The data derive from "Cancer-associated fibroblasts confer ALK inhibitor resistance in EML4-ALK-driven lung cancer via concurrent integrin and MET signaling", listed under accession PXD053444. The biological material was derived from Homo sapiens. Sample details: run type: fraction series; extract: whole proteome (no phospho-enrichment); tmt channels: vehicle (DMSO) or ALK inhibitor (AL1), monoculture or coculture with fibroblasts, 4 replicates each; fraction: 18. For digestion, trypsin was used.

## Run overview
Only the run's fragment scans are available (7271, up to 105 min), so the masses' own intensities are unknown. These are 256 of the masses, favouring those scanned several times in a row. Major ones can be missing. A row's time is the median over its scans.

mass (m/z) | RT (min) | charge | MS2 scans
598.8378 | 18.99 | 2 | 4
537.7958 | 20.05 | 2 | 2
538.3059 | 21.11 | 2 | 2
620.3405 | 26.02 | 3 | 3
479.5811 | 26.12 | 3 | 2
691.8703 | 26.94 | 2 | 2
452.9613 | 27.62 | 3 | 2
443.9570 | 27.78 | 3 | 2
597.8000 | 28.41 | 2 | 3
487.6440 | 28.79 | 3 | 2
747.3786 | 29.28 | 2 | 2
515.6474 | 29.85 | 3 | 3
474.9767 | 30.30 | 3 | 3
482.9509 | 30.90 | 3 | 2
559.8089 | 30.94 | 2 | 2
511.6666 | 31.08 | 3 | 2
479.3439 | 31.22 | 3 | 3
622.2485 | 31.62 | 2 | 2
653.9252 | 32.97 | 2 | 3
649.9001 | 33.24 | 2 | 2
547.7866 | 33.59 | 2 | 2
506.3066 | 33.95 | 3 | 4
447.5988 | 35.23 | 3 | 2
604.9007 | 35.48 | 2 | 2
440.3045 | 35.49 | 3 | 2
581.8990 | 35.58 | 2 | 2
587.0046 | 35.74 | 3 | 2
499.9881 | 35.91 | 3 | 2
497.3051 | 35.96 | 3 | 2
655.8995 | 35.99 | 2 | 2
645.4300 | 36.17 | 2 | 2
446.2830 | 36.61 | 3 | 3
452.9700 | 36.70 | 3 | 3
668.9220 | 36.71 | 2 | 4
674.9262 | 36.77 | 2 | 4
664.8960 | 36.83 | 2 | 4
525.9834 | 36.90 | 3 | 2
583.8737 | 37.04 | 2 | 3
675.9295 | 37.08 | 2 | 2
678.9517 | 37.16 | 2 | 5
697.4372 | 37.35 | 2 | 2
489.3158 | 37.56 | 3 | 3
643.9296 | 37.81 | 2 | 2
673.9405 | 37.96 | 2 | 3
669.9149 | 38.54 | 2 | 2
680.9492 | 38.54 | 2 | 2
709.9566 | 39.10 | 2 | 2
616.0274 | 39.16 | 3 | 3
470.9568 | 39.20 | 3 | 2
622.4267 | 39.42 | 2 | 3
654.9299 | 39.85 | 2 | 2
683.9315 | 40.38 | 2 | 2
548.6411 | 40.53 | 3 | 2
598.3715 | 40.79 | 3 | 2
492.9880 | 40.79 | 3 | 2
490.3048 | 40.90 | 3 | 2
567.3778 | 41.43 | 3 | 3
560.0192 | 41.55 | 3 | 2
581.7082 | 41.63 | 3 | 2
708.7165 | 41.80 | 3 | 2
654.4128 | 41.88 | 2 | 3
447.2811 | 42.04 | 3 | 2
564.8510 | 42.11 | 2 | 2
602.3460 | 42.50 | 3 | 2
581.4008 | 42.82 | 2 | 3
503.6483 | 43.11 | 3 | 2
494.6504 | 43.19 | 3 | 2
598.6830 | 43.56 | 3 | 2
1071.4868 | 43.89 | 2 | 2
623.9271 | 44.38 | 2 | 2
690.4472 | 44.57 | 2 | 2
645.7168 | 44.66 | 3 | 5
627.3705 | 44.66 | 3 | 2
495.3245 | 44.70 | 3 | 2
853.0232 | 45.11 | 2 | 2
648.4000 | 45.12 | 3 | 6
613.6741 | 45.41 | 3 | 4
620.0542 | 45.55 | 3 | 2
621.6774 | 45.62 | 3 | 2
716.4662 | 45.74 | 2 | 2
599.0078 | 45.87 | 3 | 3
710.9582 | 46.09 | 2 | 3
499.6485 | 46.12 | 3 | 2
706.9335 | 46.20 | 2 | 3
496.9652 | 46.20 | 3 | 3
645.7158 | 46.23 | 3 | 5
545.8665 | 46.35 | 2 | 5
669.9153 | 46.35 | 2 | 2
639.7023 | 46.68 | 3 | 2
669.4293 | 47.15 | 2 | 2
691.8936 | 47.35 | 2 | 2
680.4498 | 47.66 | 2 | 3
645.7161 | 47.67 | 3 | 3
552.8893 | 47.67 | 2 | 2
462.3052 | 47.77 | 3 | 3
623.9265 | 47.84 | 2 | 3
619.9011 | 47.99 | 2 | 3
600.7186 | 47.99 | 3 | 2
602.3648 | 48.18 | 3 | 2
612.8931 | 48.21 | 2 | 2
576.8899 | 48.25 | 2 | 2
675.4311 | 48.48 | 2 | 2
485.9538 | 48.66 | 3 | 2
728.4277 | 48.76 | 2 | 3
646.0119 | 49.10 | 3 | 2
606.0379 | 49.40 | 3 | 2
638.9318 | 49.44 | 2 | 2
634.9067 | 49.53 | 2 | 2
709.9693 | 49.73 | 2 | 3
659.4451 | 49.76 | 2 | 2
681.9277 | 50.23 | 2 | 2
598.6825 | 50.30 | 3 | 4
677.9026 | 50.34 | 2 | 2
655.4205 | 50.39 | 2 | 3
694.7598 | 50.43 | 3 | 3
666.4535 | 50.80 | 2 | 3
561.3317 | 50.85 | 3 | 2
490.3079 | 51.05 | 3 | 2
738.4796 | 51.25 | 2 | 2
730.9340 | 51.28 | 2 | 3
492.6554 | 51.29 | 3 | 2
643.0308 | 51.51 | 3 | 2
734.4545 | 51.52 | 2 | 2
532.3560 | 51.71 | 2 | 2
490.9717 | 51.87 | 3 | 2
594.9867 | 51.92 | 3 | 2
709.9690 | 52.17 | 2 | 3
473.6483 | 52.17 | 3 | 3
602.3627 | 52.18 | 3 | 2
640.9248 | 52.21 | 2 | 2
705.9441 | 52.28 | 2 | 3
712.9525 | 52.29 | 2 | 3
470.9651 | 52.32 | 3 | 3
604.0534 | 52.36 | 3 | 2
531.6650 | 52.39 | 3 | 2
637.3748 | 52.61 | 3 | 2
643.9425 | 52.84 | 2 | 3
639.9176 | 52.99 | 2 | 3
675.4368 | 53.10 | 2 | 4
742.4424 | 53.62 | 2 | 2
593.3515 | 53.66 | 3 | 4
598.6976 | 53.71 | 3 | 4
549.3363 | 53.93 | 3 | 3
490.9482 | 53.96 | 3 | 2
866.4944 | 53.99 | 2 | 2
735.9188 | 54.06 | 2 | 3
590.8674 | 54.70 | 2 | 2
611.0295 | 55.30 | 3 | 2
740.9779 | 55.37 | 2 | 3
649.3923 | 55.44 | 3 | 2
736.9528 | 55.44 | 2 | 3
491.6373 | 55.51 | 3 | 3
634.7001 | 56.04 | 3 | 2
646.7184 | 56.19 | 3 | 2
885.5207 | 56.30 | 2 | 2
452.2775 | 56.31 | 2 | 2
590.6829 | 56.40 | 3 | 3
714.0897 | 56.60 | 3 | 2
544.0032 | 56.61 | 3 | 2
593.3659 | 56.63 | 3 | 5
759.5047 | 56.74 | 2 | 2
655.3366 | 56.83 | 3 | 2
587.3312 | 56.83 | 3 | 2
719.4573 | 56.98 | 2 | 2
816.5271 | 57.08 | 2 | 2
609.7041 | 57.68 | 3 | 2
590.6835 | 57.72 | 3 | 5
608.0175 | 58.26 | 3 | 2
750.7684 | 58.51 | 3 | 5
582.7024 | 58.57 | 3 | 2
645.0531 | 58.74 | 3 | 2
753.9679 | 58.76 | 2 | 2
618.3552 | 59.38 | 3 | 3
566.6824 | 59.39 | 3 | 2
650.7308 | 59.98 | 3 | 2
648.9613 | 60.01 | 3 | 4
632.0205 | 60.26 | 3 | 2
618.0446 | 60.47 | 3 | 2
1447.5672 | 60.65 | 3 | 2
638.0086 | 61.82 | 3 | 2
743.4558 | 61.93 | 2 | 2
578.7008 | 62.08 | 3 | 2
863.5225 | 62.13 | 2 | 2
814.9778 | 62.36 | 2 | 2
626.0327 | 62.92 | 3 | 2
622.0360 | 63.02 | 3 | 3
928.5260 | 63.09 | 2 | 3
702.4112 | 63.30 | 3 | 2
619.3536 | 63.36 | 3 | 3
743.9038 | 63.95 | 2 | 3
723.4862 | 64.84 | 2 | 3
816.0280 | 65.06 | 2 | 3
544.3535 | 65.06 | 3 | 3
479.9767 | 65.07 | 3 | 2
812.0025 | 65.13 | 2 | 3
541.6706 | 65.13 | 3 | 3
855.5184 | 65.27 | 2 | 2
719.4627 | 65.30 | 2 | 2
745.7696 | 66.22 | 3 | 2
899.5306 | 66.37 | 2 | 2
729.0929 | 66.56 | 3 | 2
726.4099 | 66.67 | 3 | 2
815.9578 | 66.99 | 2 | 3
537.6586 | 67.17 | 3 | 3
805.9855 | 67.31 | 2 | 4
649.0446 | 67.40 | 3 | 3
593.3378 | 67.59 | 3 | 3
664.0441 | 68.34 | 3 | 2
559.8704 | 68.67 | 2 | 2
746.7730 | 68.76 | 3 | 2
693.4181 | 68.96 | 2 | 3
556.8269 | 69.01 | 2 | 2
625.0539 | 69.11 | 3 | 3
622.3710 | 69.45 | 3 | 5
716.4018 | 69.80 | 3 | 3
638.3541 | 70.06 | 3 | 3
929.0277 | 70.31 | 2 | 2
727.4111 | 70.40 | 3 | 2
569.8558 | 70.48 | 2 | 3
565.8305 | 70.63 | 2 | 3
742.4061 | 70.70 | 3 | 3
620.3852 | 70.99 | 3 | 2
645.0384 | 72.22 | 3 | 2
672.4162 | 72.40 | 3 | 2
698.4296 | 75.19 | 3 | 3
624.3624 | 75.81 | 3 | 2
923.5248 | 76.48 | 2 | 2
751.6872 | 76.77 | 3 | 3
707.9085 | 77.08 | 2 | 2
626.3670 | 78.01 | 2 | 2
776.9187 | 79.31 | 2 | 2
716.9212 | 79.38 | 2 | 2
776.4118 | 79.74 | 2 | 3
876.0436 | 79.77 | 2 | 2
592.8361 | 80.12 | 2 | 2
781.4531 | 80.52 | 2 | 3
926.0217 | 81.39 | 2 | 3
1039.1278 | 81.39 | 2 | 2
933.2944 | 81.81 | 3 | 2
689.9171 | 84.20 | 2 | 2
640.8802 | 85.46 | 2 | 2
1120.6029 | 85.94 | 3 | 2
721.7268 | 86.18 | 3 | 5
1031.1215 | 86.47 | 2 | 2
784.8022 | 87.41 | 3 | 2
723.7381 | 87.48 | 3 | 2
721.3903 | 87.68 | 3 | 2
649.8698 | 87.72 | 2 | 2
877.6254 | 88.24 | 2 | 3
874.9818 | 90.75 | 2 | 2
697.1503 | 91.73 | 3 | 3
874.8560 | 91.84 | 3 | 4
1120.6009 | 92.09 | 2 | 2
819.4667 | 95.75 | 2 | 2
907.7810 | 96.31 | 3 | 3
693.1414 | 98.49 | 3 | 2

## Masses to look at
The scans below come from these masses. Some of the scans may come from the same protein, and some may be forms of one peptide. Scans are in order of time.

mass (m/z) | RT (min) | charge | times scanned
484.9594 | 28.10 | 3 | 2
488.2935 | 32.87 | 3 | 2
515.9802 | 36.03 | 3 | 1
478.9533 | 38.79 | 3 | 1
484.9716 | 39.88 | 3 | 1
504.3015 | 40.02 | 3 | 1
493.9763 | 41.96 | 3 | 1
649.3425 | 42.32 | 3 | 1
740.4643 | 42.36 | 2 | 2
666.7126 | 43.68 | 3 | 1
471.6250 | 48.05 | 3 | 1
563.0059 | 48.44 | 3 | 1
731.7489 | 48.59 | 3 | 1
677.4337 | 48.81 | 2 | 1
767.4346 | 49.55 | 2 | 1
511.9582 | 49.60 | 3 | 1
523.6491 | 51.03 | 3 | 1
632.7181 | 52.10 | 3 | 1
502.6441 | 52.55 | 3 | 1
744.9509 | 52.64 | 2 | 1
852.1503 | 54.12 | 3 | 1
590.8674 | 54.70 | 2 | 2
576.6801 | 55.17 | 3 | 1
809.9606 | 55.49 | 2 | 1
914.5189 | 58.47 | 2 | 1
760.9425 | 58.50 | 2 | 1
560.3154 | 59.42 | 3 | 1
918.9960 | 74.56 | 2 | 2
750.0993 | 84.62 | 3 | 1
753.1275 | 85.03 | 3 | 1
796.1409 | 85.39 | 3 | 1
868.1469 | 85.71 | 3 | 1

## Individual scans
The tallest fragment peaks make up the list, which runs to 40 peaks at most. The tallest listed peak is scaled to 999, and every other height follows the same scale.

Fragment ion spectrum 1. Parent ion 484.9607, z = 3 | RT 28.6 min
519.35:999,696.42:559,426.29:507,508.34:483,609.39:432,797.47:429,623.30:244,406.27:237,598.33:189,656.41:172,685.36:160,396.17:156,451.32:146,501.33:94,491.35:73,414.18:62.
Call: (+304.21)-TIHTSTGK(+304.21) 0.99
Assigned peaks: 451.32 y1 +K(+304.21), 508.34 y2 +G, 609.39 y3 +T, 696.42 y4 +S, 797.47 y5 +T, 406.27 b1 +(+304.21)-T, 519.35 b2 +I, 656.41 b3 +H, 501.33 b2-H2O, 491.35 a2

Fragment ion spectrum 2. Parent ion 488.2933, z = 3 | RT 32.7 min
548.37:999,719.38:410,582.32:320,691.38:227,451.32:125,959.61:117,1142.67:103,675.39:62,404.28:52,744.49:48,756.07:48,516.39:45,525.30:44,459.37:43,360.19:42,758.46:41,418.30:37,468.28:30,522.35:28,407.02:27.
Call: (+304.21)-YGGHPVPK(+304.21) 0.99
Assigned peaks: 451.32 y1 +K(+304.21), 548.37 y2 +P, 744.49 y4 +PV, 468.28 b1 +(+304.21)-Y, 525.30 b2 +G, 582.32 b3 +G, 719.38 b4 +H, 360.19 b4²⁺, 691.38 a4

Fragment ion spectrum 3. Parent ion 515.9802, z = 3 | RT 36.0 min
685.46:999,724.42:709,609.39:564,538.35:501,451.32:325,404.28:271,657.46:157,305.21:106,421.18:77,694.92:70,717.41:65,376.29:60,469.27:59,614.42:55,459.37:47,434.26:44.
Call: (+304.21)-VLPAHDASK(+304.21) 0.99
Assigned peaks: 451.32 y1 +K(+304.21), 538.35 y2 +S, 609.39 y3 +A, 724.42 y4 +D, 404.28 b1 +(+304.21)-V, 614.42 b3 +LP, 685.46 b4 +A, 469.27 b6²⁺ +HD, 376.29 a1, 657.46 a4, 421.18 internal PAHD, 305.21 whole tag

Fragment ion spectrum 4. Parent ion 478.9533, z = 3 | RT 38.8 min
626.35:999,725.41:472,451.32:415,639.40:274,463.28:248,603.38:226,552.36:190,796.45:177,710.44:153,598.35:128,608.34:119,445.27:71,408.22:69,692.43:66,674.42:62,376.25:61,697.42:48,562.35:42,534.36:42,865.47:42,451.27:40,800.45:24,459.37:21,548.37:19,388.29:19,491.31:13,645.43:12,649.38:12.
Call: (+304.21)-ASYVASTK(+304.21) 0.99
Assigned peaks: 451.32 y1 +K(+304.21), 639.40 y3 +ST, 710.44 y4 +A, 376.25 b1 +(+304.21)-A, 463.28 b2 +S, 626.35 b3 +Y, 725.41 b4 +V, 796.45 b5 +A, 534.36 y2-H2O, 692.43 y4-H2O, 445.27 b2-H2O, 608.34 b3-H2O, 865.47 b6-H2O, 598.35 a3, 697.42 a4

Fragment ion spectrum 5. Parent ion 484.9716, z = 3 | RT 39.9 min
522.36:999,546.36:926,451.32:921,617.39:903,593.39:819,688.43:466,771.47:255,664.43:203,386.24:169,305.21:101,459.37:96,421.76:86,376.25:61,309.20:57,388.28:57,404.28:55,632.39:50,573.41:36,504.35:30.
Call: (+304.21)-AAVAATAAAK(+304.21) 0.99
Assigned peaks: 451.32 y1 +K(+304.21), 522.36 y2 +A, 593.39 y3 +A, 664.43 y4 +A, 376.25 b1 +(+304.21)-A, 546.36 b3 +AV, 617.39 b4 +A, 688.43 b5 +A, 771.47 b6-H2O, 305.21 whole tag

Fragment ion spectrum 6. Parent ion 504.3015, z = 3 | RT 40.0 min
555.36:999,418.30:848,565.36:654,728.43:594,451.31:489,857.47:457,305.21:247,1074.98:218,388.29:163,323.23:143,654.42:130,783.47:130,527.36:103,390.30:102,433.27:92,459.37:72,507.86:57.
Call: (+304.21)-LHVEYNK(+304.21) 0.99
Assigned peaks: 451.31 y1 +K(+304.21), 565.36 y2 +N, 728.43 y3 +Y, 857.47 y4 +E, 418.30 b1 +(+304.21)-L, 555.36 b2 +H, 654.42 b3 +V, 783.47 b4 +E, 390.30 a1, 527.36 a2, 305.21 whole tag

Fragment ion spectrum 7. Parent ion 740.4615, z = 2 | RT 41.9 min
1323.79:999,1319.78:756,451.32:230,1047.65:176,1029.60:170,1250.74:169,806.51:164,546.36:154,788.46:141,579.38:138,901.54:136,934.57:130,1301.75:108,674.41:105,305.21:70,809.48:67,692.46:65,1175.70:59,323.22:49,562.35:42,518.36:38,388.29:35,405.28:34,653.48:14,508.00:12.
Call: (+304.21)-QIQNLQK(+304.21) 0.99
Assigned peaks: 451.32 y1 +K(+304.21), 579.38 y2 +Q, 692.46 y3 +L, 806.51 y4 +N, 934.57 y5 +Q, 1047.65 y6 +I, 546.36 b2 +(+304.21)-QI, 674.41 b3 +Q, 788.46 b4 +N, 901.54 b5 +L, 1029.60 b6 +Q, 562.35 y2-NH3, 405.28 a1, 518.36 a2, 305.21 whole tag

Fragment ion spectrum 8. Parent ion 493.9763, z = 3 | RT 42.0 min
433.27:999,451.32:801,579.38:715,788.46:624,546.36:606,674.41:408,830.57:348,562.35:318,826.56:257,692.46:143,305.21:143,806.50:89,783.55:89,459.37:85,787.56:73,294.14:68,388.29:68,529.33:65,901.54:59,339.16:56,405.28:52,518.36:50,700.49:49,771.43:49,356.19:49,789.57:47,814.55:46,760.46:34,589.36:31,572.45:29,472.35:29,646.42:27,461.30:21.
The same neutral mass as scan 7, in a different charge state and at about the same time. The peaks in common include that scan's b2, b3, b4, b5, y1, y2, y3 and y4.
Call: (+304.21)-QIQNLQK(+304.21) 0.99
Assigned peaks: 451.32 y1 +K(+304.21), 579.38 y2 +Q, 692.46 y3 +L, 806.50 y4 +N, 433.27 b1 +(+304.21)-Q, 546.36 b2 +I, 674.41 b3 +Q, 788.46 b4 +N, 901.54 b5 +L, 562.35 y2-NH3, 529.33 b2-NH3, 771.43 b4-NH3, 405.28 a1, 518.36 a2, 646.42 a3, 760.46 a4, 356.19 internal IQN, 305.21 whole tag

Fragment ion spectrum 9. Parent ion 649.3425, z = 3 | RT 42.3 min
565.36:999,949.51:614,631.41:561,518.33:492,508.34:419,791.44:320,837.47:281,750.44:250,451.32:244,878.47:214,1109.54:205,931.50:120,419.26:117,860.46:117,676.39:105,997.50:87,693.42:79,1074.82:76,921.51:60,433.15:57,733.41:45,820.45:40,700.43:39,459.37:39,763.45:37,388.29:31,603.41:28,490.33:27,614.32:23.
Call: (+304.21)-NVLC(+57.02)SAC(+57.02)SGQGGK(+304.21) 0.99
Assigned peaks: 451.32 y1 +K(+304.21), 508.34 y2 +G, 565.36 y3 +G, 693.42 y4 +Q, 750.44 y5 +G, 837.47 y6 +S, 997.50 y7 +C(+57.02), 419.26 b1 +(+304.21)-N, 518.33 b2 +V, 631.41 b3 +L, 791.44 b4 +C(+57.02), 878.47 b5 +S, 949.51 b6 +A, 1109.54 b7 +C(+57.02), 676.39 y4-NH3, 733.41 y5-NH3, 820.45 y6-NH3, 860.46 b5-H2O, 931.50 b6-H2O, 490.33 a2, 603.41 a3, 763.45 a4, 921.51 a6, 433.15 internal C(+57.02)SGQ

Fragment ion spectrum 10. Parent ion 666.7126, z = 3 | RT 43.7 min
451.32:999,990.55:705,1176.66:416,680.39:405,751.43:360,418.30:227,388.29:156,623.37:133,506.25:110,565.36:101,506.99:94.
Call: (+304.21)-LFERSAPAAAGGDK(+304.21) 0.99
Assigned peaks: 451.32 y1 +K(+304.21), 623.37 y3 +GD, 680.39 y4 +G, 751.43 y5 +A, 990.55 y8 +PAA, 418.30 b1 +(+304.21)-L, 565.36 b2 +F, 1176.66 b8

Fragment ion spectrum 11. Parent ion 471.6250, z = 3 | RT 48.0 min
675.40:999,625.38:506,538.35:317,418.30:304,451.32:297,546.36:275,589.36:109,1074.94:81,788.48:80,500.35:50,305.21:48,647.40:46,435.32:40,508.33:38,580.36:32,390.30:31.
Call: (+304.21)-LQELSSK(+304.21) 0.99
Assigned peaks: 451.32 y1 +K(+304.21), 538.35 y2 +S, 625.38 y3 +S, 418.30 b1 +(+304.21)-L, 546.36 b2 +Q, 675.40 b3 +E, 788.48 b4 +L, 390.30 a1, 647.40 a3, 305.21 whole tag

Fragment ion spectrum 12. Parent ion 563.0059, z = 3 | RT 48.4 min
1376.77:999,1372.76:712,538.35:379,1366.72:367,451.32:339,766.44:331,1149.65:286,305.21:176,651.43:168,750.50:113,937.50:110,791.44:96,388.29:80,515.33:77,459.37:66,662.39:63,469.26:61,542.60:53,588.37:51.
Call: (+304.21)-ARFEEVLSK(+304.21) 0.99
Assigned peaks: 451.32 y1 +K(+304.21), 538.35 y2 +S, 651.43 y3 +L, 750.50 y4 +V, 937.50 b5, 469.26 b5²⁺, 1149.65 b7 +VL, 515.33 b2-NH3, 662.39 b3-NH3, 791.44 b4-NH3, 305.21 whole tag

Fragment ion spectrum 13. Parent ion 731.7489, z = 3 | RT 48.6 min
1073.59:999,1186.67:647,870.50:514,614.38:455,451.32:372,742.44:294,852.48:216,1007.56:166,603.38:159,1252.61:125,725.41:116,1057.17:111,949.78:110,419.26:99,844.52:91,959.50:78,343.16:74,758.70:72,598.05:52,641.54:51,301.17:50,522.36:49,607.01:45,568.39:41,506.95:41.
Call: (+304.21)-NLAQLNDIHQQYK(+304.21) 0.99
Assigned peaks: 451.32 y1 +K(+304.21), 614.38 y2 +Y, 742.44 y3 +Q, 870.50 y4 +Q, 1007.56 y5 +H, 419.26 b1 +(+304.21)-N, 603.38 b3 +LA, 844.52 b5 +QL, 1073.59 b7 +ND, 1186.67 b8 +I, 725.41 y3-NH3, 343.16 internal LND

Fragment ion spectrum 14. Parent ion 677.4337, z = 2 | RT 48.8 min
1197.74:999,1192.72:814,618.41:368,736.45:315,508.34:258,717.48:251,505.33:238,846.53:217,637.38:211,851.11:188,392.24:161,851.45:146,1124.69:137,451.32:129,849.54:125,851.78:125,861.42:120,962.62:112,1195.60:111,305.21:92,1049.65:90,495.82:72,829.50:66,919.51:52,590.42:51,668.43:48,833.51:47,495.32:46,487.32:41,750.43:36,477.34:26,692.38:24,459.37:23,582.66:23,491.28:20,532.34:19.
Call: (+304.21)-SLIVEGK(+304.21) 0.90 or (+304.21)-SILVEGK(+304.21) 0.05
Assigned peaks under the best match: 451.32 y1 +K(+304.21), 508.34 y2 +G, 637.38 y3 +E, 736.45 y4 +V, 849.54 y5 +I, 962.62 y6 +L, 392.24 b1 +(+304.21)-S, 505.33 b2 +L, 618.41 b3 +I, 717.48 b4 +V, 846.53 b5 +E, 487.32 b2-H2O, 477.34 a2, 590.42 a3, 668.43 prec-H2O²⁺, 305.21 whole tag

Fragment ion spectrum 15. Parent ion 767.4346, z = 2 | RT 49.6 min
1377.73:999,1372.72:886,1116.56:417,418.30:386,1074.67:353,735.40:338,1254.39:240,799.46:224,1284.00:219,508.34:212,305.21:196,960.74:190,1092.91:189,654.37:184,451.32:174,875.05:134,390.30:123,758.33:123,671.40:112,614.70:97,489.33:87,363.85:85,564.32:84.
Call: (+304.21)-IAMDQYGK(+304.21) 0.99
Assigned peaks: 451.32 y1 +K(+304.21), 508.34 y2 +G, 671.40 y3 +Y, 799.46 y4 +Q, 1116.56 y7 +AMD, 418.30 b1 +(+304.21)-I, 735.40 b4 +AMD, 654.37 y3-NH3, 390.30 a1, 305.21 whole tag

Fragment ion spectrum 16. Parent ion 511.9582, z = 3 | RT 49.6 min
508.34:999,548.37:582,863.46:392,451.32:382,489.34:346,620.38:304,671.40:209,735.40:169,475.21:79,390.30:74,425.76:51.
The same neutral mass as scan 15, in a different charge state and at about the same time. The peaks in common include that scan's b4, y1, y2 and y3.
Call: (+304.21)-IAMDQYGK(+304.21) 0.99
Assigned peaks: 451.32 y1 +K(+304.21), 508.34 y2 +G, 671.40 y3 +Y, 489.34 b2 +(+304.21)-IA, 620.38 b3 +M, 735.40 b4 +D, 863.46 b5 +Q, 390.30 a1

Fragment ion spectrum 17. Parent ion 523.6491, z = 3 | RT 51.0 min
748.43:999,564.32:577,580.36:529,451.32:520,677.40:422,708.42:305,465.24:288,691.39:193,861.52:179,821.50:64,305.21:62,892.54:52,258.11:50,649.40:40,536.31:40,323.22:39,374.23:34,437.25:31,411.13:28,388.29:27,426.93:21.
Call: (+304.21)-C(+57.02)VIALQEK(+304.21) 0.99
Assigned peaks: 451.32 y1 +K(+304.21), 580.36 y2 +E, 708.42 y3 +Q, 821.50 y4 +L, 892.54 y5 +A, 465.24 b1 +(+304.21)-C(+57.02), 564.32 b2 +V, 677.40 b3 +I, 748.43 b4 +A, 861.52 b5 +L, 691.39 y3-NH3, 437.25 a1, 536.31 a2, 649.40 a3, 258.11 internal QE, 305.21 whole tag

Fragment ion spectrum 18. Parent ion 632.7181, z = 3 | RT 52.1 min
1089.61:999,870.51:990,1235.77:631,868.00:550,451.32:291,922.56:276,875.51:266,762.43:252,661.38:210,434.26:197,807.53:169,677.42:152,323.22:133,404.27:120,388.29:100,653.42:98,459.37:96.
Call: (+304.21)-ENITIVDISRK(+304.21) 0.99
Assigned peaks: 451.32 y1 +K(+304.21), 807.53 y4 +ISR, 404.27 y4²⁺, 922.56 y5 +D, 1235.77 y8 +TIV, 434.26 b1 +(+304.21)-E, 661.38 b3 +NI, 762.43 b4 +T, 875.51 b5 +I, 1089.61 b7 +VD, 677.42 y3-NH3

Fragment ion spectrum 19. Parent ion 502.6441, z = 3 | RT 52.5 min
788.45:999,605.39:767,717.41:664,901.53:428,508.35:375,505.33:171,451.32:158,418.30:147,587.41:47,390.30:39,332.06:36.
Call: (+304.21)-LSPDAIPGK(+304.21) 0.99
Assigned peaks: 451.32 y1 +K(+304.21), 508.35 y2 +G, 605.39 y3 +P, 418.30 b1 +(+304.21)-L, 505.33 b2 +S, 717.41 b4 +PD, 788.45 b5 +A, 901.53 b6 +I, 390.30 a1

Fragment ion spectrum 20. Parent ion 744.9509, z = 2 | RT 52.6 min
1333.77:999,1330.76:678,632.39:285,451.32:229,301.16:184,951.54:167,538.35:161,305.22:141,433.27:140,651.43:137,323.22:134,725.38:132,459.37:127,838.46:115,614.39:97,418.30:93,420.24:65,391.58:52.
Call: (+304.21)-QYELLSK(+304.21) 0.99
Assigned peaks: 451.32 y1 +K(+304.21), 538.35 y2 +S, 651.43 y3 +L, 433.27 b1 +(+304.21)-Q, 725.38 b3 +YE, 838.46 b4 +L, 951.54 b5 +L, 305.22 whole tag

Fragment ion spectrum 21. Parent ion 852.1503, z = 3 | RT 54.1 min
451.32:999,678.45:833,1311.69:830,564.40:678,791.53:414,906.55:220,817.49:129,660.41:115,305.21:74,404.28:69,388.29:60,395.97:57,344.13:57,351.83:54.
Call: (+304.21)-RQAPSIATIGSTC(+57.02)DLNLK(+304.21) via the M+1 peak 0.90
Assigned peaks: 451.32 y1 +K(+304.21), 564.40 y2 +L, 678.45 y3 +N, 791.53 y4 +L, 906.55 y5 +D, 1311.69 y9, 660.41 b3 +(+304.21)-RQA, 305.21 whole tag

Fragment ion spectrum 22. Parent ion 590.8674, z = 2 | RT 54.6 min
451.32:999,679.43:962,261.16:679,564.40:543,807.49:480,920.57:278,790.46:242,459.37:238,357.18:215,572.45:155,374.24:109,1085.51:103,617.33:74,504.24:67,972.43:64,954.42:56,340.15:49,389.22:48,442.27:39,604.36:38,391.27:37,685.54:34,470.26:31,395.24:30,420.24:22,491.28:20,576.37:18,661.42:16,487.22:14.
Call: IFLQDIK(+304.21) 0.99
Assigned peaks: 451.32 y1 +K(+304.21), 564.40 y2 +I, 679.43 y3 +D, 807.49 y4 +Q, 920.57 y5 +L, 261.16 b2 +IF, 374.24 b3 +L, 617.33 b5 +QD, 661.42 y3-H2O, 790.46 y4-NH3, 395.24 y4-H2O²⁺, 357.18 internal LQD, 389.22 internal FLQ, 470.26 internal LQDI, 504.24 internal FLQD

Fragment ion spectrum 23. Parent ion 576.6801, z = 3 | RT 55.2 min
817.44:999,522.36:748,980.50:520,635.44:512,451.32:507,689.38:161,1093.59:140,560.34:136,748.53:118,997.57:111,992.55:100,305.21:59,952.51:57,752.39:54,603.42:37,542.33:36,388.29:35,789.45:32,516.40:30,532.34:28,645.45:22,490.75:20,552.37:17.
Call: (+304.21)-PGTEQYLLAK(+304.21) 0.99
Assigned peaks: 451.32 y1 +K(+304.21), 522.36 y2 +A, 635.44 y3 +L, 748.53 y4 +L, 560.34 b3 +(+304.21)-PGT, 689.38 b4 +E, 817.44 b5 +Q, 980.50 b6 +Y, 1093.59 b7 +L, 542.33 b3-H2O, 532.34 a3, 789.45 a5, 952.51 a6, 305.21 whole tag

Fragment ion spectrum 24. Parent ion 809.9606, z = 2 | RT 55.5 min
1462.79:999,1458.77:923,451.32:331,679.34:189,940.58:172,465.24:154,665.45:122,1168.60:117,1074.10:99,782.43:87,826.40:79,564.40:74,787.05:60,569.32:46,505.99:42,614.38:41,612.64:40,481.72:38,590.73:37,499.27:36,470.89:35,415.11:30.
Call: (+304.21)-C(+57.02)VDFQTLK(+304.21) 0.99
Assigned peaks: 451.32 y1 +K(+304.21), 564.40 y2 +L, 665.45 y3 +T, 940.58 y5 +FQ, 465.24 b1 +(+304.21)-C(+57.02), 679.34 b3 +VD, 826.40 b4 +F, 1168.60 b7 +QTL, 569.32 y7-NH3²⁺

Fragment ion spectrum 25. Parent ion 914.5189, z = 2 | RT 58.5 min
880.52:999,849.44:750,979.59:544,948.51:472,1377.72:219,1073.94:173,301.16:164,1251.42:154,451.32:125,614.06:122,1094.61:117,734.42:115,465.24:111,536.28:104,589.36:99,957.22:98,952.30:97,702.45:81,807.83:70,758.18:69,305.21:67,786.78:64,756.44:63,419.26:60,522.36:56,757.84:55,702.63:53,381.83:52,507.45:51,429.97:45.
Call: (+304.21)-C(+57.02)AVVDVPFGGAK(+304.21) 0.99
Assigned peaks: 451.32 y1 +K(+304.21), 522.36 y2 +A, 880.52 y6, 979.59 y7 +V, 1094.61 y8 +D, 465.24 b1 +(+304.21)-C(+57.02), 536.28 b2 +A, 734.42 b4 +VV, 849.44 b5 +D, 948.51 b6 +V, 1377.72 b11, 305.21 whole tag

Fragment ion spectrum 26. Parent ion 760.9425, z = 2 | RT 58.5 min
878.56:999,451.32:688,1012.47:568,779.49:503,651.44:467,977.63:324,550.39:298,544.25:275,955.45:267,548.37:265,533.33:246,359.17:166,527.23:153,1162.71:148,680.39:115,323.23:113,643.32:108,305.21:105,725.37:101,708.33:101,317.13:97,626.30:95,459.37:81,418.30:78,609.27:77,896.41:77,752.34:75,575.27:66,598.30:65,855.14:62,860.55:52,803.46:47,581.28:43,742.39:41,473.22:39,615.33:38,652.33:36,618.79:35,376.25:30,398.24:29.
Call: NLMNAVVQTVK(+304.21) 0.99
Assigned peaks: 451.32 y1 +K(+304.21), 550.39 y2 +V, 651.44 y3 +T, 779.49 y4 +Q, 878.56 y5 +V, 977.63 y6 +V, 1162.71 y8 +NA, 359.17 b3 +NLM, 473.22 b4 +N, 544.25 b5 +A, 643.32 b6 +V, 742.39 b7 +V, 860.55 y5-H2O, 527.23 b5-NH3, 626.30 b6-NH3, 725.37 b7-NH3, 615.33 a6, 317.13 internal MNA, 398.24 internal AVVQ, 305.21 whole tag

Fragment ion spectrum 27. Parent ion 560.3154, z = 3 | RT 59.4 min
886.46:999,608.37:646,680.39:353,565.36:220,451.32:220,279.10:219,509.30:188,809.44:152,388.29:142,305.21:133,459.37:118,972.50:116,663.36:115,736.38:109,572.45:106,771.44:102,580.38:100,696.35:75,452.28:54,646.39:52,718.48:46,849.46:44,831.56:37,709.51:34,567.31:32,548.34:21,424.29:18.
Call: (+304.21)-FGVYDIDNK(+304.21) 0.99
Assigned peaks: 451.32 y1 +K(+304.21), 565.36 y2 +N, 680.39 y3 +D, 452.28 b1 +(+304.21)-F, 509.30 b2 +G, 608.37 b3 +V, 771.44 b4 +Y, 886.46 b5 +D, 548.34 y2-NH3, 663.36 y3-NH3, 424.29 a1, 580.38 a3, 279.10 internal YD, 305.21 whole tag

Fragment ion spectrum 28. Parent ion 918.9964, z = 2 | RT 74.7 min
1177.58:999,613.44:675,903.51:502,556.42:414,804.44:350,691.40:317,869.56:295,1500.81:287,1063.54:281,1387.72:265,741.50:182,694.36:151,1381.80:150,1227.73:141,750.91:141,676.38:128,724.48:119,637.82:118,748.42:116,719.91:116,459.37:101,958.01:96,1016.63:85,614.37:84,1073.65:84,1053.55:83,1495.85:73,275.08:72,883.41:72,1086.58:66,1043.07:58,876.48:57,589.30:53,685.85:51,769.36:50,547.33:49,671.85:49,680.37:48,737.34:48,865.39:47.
Call: no reliable match

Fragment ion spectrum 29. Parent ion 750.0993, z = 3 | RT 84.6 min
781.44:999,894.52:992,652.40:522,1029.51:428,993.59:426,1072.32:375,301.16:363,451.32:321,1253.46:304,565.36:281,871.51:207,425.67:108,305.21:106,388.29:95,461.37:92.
Call: (+304.21)-YLAEIVLIDDFSNK(+304.21) 0.99
Assigned peaks: 451.32 y1 +K(+304.21), 565.36 y2 +N, 1029.51 y6, 652.40 b3 +(+304.21)-YLA, 781.44 b4 +E, 894.52 b5 +I, 993.59 b6 +V, 305.21 whole tag

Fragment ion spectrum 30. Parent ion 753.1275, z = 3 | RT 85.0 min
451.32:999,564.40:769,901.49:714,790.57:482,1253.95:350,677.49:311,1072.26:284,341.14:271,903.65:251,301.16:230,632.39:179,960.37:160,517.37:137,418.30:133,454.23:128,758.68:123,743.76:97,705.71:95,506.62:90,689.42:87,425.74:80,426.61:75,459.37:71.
Call: (+304.21)-IVDGPDPENIILILK(+304.21) 0.99
Assigned peaks: 451.32 y1 +K(+304.21), 564.40 y2 +L, 677.49 y3 +I, 790.57 y4 +L, 903.65 y5 +I, 418.30 b1 +(+304.21)-I, 517.37 b2 +V, 632.39 b3 +D, 689.42 b4 +G, 901.49 b6 +PD, 341.14 internal PEN, 454.23 internal PENI

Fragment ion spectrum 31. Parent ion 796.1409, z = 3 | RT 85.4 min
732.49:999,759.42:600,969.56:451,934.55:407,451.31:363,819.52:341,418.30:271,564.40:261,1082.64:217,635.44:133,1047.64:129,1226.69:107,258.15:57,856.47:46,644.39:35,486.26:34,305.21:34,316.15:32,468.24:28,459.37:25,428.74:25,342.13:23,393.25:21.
Call: (+304.21)-LPEDPLLSGLLDSPALK(+304.21) 0.99
Assigned peaks: 564.40 y2 +LK(+304.21), 635.44 y3 +A, 732.49 y4 +P, 819.52 y5 +S, 934.55 y6 +D, 1047.64 y7 +L, 418.30 b1 +(+304.21)-L, 644.39 b3 +PE, 759.42 b4 +D, 856.47 b5 +P, 969.56 b6 +L, 1082.64 b7 +L, 1226.69 b9 +SG, 258.15 internal LSG, 316.15 internal LDS, 342.13 internal PED, 305.21 whole tag

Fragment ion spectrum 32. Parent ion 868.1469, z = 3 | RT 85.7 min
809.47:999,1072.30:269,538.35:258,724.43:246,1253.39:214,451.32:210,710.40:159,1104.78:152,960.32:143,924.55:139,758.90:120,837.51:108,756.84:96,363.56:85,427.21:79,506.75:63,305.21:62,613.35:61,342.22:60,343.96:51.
Call: (+304.21)-EYLVPELSSEVQSLWSK(+304.21) 0.90
Assigned peaks: 451.32 y1 +K(+304.21), 538.35 y2 +S, 724.43 y3 +W, 837.51 y4 +L, 924.55 y5 +S, 710.40 b3 +(+304.21)-EYL, 809.47 b4 +V, 305.21 whole tag

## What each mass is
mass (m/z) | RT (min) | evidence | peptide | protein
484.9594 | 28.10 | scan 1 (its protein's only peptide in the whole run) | (+304.21)-TIHTSTGK(+304.21) | LBR (rests on one peptide)
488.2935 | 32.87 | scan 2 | (+304.21)-YGGHPVPK(+304.21) | FLNC
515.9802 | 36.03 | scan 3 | (+304.21)-VLPAHDASK(+304.21) | FLNC
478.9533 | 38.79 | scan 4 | (+304.21)-ASYVASTK(+304.21) | CTNNA1 (or a close relative)
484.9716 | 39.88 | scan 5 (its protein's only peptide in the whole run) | (+304.21)-AAVAATAAAK(+304.21) | HACD2 (rests on one peptide)
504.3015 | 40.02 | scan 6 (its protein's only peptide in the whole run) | (+304.21)-LHVEYNK(+304.21) | PHF14 (rests on one peptide)
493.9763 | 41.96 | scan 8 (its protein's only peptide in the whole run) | (+304.21)-QIQNLQK(+304.21) | PRKAR1A (rests on one peptide)
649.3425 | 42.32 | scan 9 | (+304.21)-NVLC(+57.02)SAC(+57.02)SGQGGK(+304.21) | DNAJA2
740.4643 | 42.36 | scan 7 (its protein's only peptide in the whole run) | (+304.21)-QIQNLQK(+304.21) | PRKAR1A (rests on one peptide)
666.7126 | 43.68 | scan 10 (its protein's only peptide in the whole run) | (+304.21)-LFERSAPAAAGGDK(+304.21) | PPP1R9B (rests on one peptide)
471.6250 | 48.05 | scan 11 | (+304.21)-LQELSSK(+304.21) | FASN
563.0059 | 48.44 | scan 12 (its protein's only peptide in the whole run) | (+304.21)-ARFEEVLSK(+304.21) | NIBAN2 (rests on one peptide)
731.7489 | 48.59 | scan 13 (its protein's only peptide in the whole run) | (+304.21)-NLAQLNDIHQQYK(+304.21) | CCDC134 (rests on one peptide)
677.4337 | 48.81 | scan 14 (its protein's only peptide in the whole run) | (+304.21)-SLIVEGK(+304.21) | DEK (or a close relative) (rests on one peptide)
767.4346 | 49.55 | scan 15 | (+304.21)-IAMDQYGK(+304.21) | DNAJC13
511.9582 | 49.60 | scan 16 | (+304.21)-IAMDQYGK(+304.21) | DNAJC13
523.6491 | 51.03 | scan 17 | (+304.21)-C(+57.02)VIALQEK(+304.21) | CTNNA1
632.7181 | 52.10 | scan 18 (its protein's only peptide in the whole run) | (+304.21)-ENITIVDISRK(+304.21) | TMEM126A (rests on one peptide)
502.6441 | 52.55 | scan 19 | (+304.21)-LSPDAIPGK(+304.21) | FASN
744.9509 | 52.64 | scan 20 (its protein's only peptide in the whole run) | (+304.21)-QYELLSK(+304.21) | SLFN5 (rests on one peptide)
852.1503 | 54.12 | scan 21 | (+304.21)-RQAPSIATIGSTC(+57.02)DLNLK(+304.21) via the M+1 peak | FLNC
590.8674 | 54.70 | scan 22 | IFLQDIK(+304.21) | FTH1
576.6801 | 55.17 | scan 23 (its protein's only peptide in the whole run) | (+304.21)-PGTEQYLLAK(+304.21) | SNX9 (rests on one peptide)
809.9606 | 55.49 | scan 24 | (+304.21)-C(+57.02)VDFQTLK(+304.21) | MCM5
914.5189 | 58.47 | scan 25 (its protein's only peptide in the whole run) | (+304.21)-C(+57.02)AVVDVPFGGAK(+304.21) | GLUD2 (or a close relative) (rests on one peptide)
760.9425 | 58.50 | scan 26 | NLMNAVVQTVK(+304.21) | CTNNA1 (or a close relative)
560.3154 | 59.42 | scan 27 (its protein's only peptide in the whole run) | (+304.21)-FGVYDIDNK(+304.21) | CPNE3 (rests on one peptide)
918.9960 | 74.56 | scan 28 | unknown | -
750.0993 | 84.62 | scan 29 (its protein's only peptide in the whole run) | (+304.21)-YLAEIVLIDDFSNK(+304.21) | GALNT7 (rests on one peptide)
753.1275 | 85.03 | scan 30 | (+304.21)-IVDGPDPENIILILK(+304.21) | DNAJC13
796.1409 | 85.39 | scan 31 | (+304.21)-LPEDPLLSGLLDSPALK(+304.21) | FASN
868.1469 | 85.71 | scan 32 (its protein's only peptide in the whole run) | (+304.21)-EYLVPELSSEVQSLWSK(+304.21) | QRSL1 (rests on one peptide)

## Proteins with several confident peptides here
- Scans 2, 3 and 21: 3 peptides of Filamin-C (FLNC, Q14315). These scans cover residues 1230-1237, 1533-1541 and 2142-2159 of its 2725 residues.
- Scans 4, 17 and 26: 3 peptides of Catenin alpha-1 (CTNNA1, P35221). These scans cover residues 526-533 and 824-842 of its 906 residues. 2 of the peptides could also come from a close relative.
- Scans 11, 19 and 31: 3 peptides of Fatty acid synthase (FASN, P49327). These scans cover residues 1209-1225, 1583-1591 and 2187-2193 of its 2511 residues.
- Scans 15, 16 and 30: 2 peptides of DnaJ homolog subfamily C member 13 (DNAJC13, O75165). These scans cover residues 686-693 and 1360-1374 of its 2243 residues.